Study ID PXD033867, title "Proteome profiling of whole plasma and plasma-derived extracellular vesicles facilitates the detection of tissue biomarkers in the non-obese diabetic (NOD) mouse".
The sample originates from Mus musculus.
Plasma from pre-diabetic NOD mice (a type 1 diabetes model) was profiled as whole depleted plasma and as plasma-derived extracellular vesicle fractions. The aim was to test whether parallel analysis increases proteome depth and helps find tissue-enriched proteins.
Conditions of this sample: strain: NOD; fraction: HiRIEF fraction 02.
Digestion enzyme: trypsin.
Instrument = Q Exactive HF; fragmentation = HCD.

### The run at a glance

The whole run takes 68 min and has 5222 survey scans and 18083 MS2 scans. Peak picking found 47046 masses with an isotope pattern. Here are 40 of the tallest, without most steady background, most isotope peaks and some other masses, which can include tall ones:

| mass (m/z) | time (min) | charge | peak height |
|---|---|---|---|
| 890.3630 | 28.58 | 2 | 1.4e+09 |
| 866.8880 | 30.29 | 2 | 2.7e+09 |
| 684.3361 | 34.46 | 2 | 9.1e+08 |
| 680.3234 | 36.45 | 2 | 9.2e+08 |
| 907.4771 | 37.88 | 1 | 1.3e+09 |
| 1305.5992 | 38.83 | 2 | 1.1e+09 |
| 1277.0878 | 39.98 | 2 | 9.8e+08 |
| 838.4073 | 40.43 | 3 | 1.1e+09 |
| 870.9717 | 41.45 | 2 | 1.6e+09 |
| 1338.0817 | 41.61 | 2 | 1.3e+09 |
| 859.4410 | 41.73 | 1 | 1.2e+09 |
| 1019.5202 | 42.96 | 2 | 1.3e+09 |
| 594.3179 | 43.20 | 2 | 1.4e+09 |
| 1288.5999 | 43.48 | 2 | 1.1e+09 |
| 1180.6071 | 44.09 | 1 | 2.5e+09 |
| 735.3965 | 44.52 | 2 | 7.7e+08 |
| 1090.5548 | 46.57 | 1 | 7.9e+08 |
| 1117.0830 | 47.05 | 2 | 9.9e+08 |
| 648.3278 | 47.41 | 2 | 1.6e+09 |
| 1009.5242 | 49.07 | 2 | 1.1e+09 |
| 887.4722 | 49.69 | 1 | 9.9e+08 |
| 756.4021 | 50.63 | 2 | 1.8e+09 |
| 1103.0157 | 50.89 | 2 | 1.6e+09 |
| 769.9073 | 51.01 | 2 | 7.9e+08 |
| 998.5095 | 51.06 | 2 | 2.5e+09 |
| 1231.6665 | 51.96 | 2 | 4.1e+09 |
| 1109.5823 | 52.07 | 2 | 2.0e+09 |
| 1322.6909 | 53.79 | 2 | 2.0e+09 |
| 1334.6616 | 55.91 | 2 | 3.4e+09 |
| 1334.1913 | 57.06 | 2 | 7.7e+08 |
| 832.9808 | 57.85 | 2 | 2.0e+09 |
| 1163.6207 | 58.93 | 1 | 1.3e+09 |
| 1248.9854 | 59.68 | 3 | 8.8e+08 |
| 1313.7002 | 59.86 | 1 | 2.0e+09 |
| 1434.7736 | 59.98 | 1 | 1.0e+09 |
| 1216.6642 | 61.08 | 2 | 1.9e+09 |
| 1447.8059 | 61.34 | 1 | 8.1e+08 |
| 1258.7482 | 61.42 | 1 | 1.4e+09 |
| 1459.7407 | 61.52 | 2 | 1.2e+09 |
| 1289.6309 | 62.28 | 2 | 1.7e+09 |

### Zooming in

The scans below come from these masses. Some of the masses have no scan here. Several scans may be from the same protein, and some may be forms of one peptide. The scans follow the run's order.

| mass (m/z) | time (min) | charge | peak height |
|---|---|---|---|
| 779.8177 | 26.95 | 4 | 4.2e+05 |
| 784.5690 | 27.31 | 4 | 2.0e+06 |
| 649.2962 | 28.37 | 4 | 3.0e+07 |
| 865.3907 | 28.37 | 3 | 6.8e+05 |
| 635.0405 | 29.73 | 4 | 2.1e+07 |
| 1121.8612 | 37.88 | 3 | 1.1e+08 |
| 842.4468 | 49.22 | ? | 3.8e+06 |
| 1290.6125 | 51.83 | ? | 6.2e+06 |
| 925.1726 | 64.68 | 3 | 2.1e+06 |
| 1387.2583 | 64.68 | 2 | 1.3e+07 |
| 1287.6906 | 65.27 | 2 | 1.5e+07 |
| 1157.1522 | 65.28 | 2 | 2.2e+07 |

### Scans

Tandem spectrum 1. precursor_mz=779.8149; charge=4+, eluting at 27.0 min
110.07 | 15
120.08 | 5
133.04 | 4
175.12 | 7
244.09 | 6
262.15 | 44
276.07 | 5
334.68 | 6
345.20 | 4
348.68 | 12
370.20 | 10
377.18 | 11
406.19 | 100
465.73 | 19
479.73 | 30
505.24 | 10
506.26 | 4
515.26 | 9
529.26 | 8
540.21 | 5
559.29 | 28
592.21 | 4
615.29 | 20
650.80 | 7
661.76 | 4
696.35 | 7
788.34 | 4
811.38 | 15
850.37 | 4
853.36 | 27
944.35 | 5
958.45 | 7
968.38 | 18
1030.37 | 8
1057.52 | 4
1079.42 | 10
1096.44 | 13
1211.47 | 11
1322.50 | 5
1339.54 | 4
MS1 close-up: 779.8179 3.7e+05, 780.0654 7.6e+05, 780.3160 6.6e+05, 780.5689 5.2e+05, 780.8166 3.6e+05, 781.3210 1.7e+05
Likeliest peptide: (+229.16)-DVDHDFVGDAC(+57.02)DSDQDQDGD(-18.01)GHQDSR, probability 0.85 or something unlisted, probability 0.15
From: Cartilage oligomeric matrix protein (Comp, Q9R0G6)
Matched peaks: 110.07 (Imm-H), 120.08 (Imm-F), 133.04 (Imm-C(cam)), 175.12 (y1), 244.09 (internal DQ), 262.15 (y2), 276.07 (internal C(+57.02)D), 345.20 (b1), 348.68 (b4^2), 377.18 (y3), 406.19 (b5^2), 479.73 (b6^2), 505.24 (y4), 529.26 (b7^2), 540.21 (y10-NH3^2), 559.29 (b3), 615.29 (b9^2), 650.80 (b10^2), 661.76 (y12-NH3^2), 696.35 (b4), 788.34 (b12^2), 811.38 (b5), 853.36 (y8), 944.35 (y17^2), 958.45 (b6), 968.38 (y9), 1030.37 (y19^2), 1057.52 (b7), 1079.42 (y10-NH3), 1096.44 (y10), 1211.47 (y11), 1322.50 (y12-NH3), 1339.54 (y12)

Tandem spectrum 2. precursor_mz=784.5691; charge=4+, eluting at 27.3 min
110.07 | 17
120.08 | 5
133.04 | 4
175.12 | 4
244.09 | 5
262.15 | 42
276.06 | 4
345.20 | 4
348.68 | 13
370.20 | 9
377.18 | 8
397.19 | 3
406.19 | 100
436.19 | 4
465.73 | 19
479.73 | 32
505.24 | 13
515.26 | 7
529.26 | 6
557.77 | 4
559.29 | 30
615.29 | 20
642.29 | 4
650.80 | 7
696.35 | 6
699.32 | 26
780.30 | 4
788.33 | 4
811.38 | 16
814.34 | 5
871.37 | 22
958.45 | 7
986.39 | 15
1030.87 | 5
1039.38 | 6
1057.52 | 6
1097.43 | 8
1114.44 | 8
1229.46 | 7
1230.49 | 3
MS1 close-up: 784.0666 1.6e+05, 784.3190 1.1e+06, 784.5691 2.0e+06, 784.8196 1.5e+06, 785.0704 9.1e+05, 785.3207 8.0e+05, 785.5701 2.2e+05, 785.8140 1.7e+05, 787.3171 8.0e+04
Likeliest peptide: (+229.16)-DVDHDFVGDAC(+57.02)DSDQDQDGDGHQDSR via the M+1 peak, probability 0.99
From: Cartilage oligomeric matrix protein (Comp, Q9R0G6)
Matched peaks: 110.07 (Imm-H), 120.08 (Imm-F), 133.04 (Imm-C(cam)), 175.12 (y1), 244.09 (internal DQ), 262.15 (y2), 276.06 (internal C(+57.02)D), 345.20 (b1), 348.68 (b4^2), 377.18 (y3), 397.19 (b5-H2O^2), 406.19 (b5^2), 436.19 (y8^2), 479.73 (b6^2), 505.24 (y4), 529.26 (b7^2), 557.77 (b8^2), 559.29 (b3), 615.29 (b9^2), 642.29 (y5), 650.80 (b10^2), 696.35 (b4), 699.32 (y6), 780.30 (y14^2), 788.33 (b12^2), 811.38 (b5), 814.34 (y7), 871.37 (y8), 958.45 (b6), 986.39 (y9), 1030.87 (y19-NH3^2), 1039.38 (y19^2), 1057.52 (b7), 1097.43 (y10-NH3), 1114.44 (y10)

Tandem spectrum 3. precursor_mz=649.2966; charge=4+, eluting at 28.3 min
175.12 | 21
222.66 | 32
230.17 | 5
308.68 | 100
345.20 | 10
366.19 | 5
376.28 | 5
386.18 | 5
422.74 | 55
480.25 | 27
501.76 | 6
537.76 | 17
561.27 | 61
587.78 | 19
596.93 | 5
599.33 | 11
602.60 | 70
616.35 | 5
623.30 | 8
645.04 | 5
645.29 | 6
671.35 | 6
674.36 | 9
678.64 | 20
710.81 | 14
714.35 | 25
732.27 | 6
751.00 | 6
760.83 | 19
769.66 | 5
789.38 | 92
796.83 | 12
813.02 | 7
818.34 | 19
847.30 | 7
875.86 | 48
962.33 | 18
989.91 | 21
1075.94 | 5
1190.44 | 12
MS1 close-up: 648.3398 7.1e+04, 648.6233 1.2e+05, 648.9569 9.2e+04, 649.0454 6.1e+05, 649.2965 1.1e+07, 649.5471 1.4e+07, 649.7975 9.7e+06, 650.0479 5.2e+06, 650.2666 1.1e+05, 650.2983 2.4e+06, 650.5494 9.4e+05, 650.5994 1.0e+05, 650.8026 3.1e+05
Likeliest peptide: (+229.16)-DTDLDGRGDAC(+57.02)DDDIDGDRIR, probability 0.99
From: Cartilage oligomeric matrix protein (Comp, Q9R0G6)
Matched peaks: 175.12 (y1), 222.66 (y3^2), 230.17 (whole tag), 308.68 (y5^2), 345.20 (b1), 366.19 (y6^2), 386.18 (internal DGRG), 422.74 (y7^2), 480.25 (y8^2), 501.76 (b7^2), 537.76 (y9^2), 561.27 (b3), 587.78 (b9^2), 599.33 (y5-NH3), 602.60 (y16^3), 616.35 (y5), 623.30 (b10^2), 645.04 (precursor-NH3^4), 645.29 (precursor-NH3^4+i), 674.36 (b4), 678.64 (y18^3), 710.81 (y12^2), 714.35 (y6-NH3), 760.83 (b12^2), 769.66 (b19^3), 789.38 (b5), 796.83 (y14^2), 818.34 (b13^2), 875.86 (b14^2), 989.91 (b16^2), 1075.94 (b18^2)

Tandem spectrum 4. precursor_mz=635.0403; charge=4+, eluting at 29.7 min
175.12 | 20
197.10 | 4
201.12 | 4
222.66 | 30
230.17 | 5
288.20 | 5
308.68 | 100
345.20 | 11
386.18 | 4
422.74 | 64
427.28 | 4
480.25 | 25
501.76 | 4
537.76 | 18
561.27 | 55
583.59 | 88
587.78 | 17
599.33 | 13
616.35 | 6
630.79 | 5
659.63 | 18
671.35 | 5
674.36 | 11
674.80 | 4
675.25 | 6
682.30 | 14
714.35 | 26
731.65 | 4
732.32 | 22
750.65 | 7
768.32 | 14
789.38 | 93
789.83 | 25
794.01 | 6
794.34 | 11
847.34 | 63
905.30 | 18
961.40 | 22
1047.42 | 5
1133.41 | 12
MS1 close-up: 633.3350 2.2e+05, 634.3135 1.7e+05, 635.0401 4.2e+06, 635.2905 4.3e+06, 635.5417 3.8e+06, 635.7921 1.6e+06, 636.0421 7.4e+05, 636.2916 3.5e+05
Relative to scan 3, this peptide measures about 57.03 Da lighter. The peaks in common include that scan's b9^2, y1, y3^2, y5, y5^2, y7^2, y8^2 and y9^2. Shifted by that mass, divided by the ion's charge: scan 3's b12^2 to 732.32, b13^2 to 789.83, b14^2 to 847.34, b16^2 to 961.40, b18^2 to 1047.42.
Likeliest peptide: (+229.16)-DTDLDGRGDACDDDIDGDRIR, probability 0.99
From: Cartilage oligomeric matrix protein (Comp, Q9R0G6)
Matched peaks: 175.12 (y1), 222.66 (y3^2), 230.17 (whole tag), 288.20 (y2), 308.68 (y5^2), 345.20 (b1), 386.18 (internal DGRG), 422.74 (y7^2), 427.28 (y3-NH3), 480.25 (y8^2), 501.76 (b7^2), 537.76 (y9^2), 561.27 (b3), 583.59 (y16^3), 587.78 (b9^2), 599.33 (y5-NH3), 616.35 (y5), 630.79 (precursor-NH3^4), 659.63 (y18^3), 674.36 (b4), 674.80 (b11^2), 682.30 (y12^2), 714.35 (y6-NH3), 731.65 (y20^3), 732.32 (b12^2), 750.65 (b19^3), 768.32 (y14^2), 789.38 (b5), 789.83 (b13^2), 847.34 (b14^2), 961.40 (b16^2), 1047.42 (b18^2)

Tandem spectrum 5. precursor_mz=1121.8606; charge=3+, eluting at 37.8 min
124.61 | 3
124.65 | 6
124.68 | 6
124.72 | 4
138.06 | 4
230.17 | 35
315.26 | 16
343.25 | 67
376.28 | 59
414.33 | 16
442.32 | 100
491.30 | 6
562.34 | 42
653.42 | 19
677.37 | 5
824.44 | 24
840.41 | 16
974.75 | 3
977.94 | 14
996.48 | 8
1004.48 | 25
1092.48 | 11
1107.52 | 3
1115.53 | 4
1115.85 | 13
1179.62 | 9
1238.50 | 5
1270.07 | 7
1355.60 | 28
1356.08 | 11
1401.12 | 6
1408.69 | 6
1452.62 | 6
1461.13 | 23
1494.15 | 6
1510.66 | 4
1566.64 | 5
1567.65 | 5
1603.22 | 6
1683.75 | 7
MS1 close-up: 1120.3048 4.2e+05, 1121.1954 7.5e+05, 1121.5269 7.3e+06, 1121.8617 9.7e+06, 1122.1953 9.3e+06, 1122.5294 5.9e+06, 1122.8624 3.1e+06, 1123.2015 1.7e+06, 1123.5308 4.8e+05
Likeliest peptide: (+229.16)-LVPNPGQEDNDRDGVGDAC(+57.02)QGDFDADK(+229.16) via the M+1 peak, probability 0.99
From: Cartilage oligomeric matrix protein (Comp, Q9R0G6)
Matched peaks: 230.17 (whole tag), 315.26 (a1), 343.25 (b1), 376.28 (y1), 414.33 (a2), 442.32 (b2), 491.30 (y2), 562.34 (y3), 653.42 (b4), 677.37 (y4), 824.44 (y5), 840.41 (b13^2), 977.94 (y16^2), 996.48 (y7), 1004.48 (b17^2), 1092.48 (y18^2), 1107.52 (y8-NH3), 1115.53 (precursor-H2O^3), 1115.85 (precursor-NH3^3), 1179.62 (b9), 1270.07 (b22^2), 1355.60 (y10), 1401.12 (b24^2), 1408.69 (b11), 1452.62 (y11-H2O), 1461.13 (y25^2), 1494.15 (b26^2), 1510.66 (y26^2), 1683.75 (y14)

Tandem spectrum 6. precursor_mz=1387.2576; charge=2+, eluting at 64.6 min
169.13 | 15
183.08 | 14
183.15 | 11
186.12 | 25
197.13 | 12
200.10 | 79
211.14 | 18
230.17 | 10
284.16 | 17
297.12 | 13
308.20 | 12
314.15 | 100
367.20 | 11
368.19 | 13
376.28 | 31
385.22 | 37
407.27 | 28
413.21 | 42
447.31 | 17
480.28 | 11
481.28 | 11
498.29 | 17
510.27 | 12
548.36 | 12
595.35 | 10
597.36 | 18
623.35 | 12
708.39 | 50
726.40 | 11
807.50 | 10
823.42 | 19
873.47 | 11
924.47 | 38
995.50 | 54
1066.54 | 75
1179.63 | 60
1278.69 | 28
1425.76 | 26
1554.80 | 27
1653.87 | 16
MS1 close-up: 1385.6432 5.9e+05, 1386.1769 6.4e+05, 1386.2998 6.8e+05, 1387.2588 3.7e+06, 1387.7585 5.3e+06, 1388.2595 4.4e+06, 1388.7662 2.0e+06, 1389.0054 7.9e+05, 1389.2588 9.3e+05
Likeliest peptide: AQNVPLPVSTLVEFVIAATDC(+57.02)TAK(+229.16), probability 0.99
From: Alpha-2-HS-glycoprotein (Ahsg, P29699)
Matched peaks: 169.13 (internal VP-CO), 183.08 (b2-NH3), 183.15 (internal PL-CO), 197.13 (internal VP), 200.10 (b2), 211.14 (internal PL), 230.17 (whole tag), 284.16 (internal PVS), 297.12 (b3-NH3), 308.20 (internal PLP), 314.15 (b3), 376.28 (y1), 385.22 (a4), 407.27 (internal VPLP), 413.21 (b4), 447.31 (y2), 498.29 (internal PVSTL), 510.27 (b5), 548.36 (y3), 597.36 (internal PVSTLV), 623.35 (b6), 708.39 (y4), 823.42 (y5), 924.47 (y6), 995.50 (y7), 1066.54 (y8), 1179.63 (y9), 1278.69 (y10), 1425.76 (y11), 1554.80 (y12), 1653.87 (y13)

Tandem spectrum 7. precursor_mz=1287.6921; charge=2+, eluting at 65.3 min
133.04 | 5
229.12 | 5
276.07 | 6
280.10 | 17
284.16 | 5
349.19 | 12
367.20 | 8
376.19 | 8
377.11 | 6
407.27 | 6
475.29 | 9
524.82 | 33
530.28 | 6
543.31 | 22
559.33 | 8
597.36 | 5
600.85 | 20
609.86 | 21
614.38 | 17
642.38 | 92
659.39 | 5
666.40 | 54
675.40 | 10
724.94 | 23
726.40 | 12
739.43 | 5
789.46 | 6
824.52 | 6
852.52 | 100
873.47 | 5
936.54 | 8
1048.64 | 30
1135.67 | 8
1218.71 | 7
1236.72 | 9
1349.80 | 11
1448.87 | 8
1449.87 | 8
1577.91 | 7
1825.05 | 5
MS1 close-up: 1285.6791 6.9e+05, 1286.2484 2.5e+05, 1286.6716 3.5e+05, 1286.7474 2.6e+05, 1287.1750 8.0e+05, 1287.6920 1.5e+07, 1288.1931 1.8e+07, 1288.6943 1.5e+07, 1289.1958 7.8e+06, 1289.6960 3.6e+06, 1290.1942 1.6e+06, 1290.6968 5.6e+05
Likeliest peptide: (+229.16)-AQNVPLPVSTLVEFVIAATDC(+57.02)T, probability 0.99
From: Alpha-2-HS-glycoprotein (Ahsg, P29699)
Matched peaks: 133.04 (Imm-C(cam)), 229.12 (internal VE), 276.07 (internal DC(+57.02)), 280.10 (y2), 284.16 (internal PVS), 376.19 (internal VEF), 377.11 (y3-H2O), 407.27 (internal VPLP), 543.31 (b3), 597.36 (internal PVSTLV), 614.38 (a4), 642.38 (b4), 739.43 (b5), 824.52 (a6), 852.52 (b6), 1048.64 (b8), 1135.67 (b9), 1218.71 (b10-H2O), 1236.72 (b10), 1349.80 (b11), 1448.87 (b12), 1449.87 (b12+i), 1577.91 (b13)

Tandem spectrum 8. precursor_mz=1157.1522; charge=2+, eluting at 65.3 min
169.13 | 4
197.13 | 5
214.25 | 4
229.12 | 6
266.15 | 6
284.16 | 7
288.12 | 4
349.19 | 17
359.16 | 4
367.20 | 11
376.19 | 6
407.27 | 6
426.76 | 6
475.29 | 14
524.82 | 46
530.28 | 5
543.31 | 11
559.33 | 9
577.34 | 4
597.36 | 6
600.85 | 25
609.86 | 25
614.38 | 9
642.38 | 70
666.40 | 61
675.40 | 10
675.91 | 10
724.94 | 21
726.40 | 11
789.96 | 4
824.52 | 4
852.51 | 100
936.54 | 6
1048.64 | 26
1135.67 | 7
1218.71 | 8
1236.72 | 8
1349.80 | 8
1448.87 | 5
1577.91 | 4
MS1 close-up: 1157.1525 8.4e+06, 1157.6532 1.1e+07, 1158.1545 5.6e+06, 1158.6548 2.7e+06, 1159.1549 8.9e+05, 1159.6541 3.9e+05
Relative to scan 7, this peptide measures about 261.08 Da lighter. The two peak together, so the shorter may have broken off the longer in the ion source. The peaks in common include scan 7's b4, b6, b8, b9, b10, b11, b12 and b13.
Likeliest peptide: (+229.16)-AQNVPLPVSTLVEFVIAATD, probability 0.90
From: Alpha-2-HS-glycoprotein (Ahsg, P29699)
Matched peaks: 169.13 (internal VP-CO), 197.13 (internal VP), 229.12 (internal VE), 266.15 (internal PVS-H2O), 284.16 (internal PVS), 288.12 (y3-H2O), 359.16 (y4-H2O), 376.19 (internal VEF), 407.27 (internal VPLP), 543.31 (b3), 597.36 (internal PVSTLV), 614.38 (a4), 642.38 (b4), 824.52 (a6), 852.51 (b6), 1048.64 (b8), 1135.67 (b9), 1218.71 (b10-H2O), 1236.72 (b10), 1349.80 (b11), 1448.87 (b12), 1577.91 (b13)

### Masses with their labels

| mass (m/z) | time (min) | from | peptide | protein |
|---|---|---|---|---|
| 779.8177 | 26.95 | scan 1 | (+229.16)-DVDHDFVGDAC(+57.02)DSDQDQDGD(-18.01)GHQDSR | Comp |
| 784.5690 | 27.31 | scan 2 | (+229.16)-DVDHDFVGDAC(+57.02)DSDQDQDGDGHQDSR via the M+1 peak | Comp |
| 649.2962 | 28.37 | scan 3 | (+229.16)-DTDLDGRGDAC(+57.02)DDDIDGDRIR | Comp |
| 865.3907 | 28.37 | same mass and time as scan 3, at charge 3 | (+229.16)-DTDLDGRGDAC(+57.02)DDDIDGDRIR | Comp |
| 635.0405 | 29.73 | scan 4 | (+229.16)-DTDLDGRGDACDDDIDGDRIR | Comp |
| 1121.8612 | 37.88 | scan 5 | (+229.16)-LVPNPGQEDNDRDGVGDAC(+57.02)QGDFDADK(+229.16) via the M+1 peak | Comp |
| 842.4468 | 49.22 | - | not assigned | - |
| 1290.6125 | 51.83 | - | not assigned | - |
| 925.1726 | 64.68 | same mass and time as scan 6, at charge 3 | AQNVPLPVSTLVEFVIAATDC(+57.02)TAK(+229.16) | Ahsg |
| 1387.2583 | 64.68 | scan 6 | AQNVPLPVSTLVEFVIAATDC(+57.02)TAK(+229.16) | Ahsg |
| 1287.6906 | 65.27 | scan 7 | (+229.16)-AQNVPLPVSTLVEFVIAATDC(+57.02)T | Ahsg |
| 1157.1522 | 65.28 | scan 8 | (+229.16)-AQNVPLPVSTLVEFVIAATD | Ahsg |

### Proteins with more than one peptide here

- Scans 1, 2, 3, 4 and 5: 3 peptides of Cartilage oligomeric matrix protein (Comp, Q9R0G6). These scans cover residues 359-379, 418-443 and 484-510 of its 755 residues.
- Scans 6, 7 and 8: 3 peptides of Alpha-2-HS-glycoprotein (Ahsg, P29699). These scans cover residues 188-211 of its 345 residues.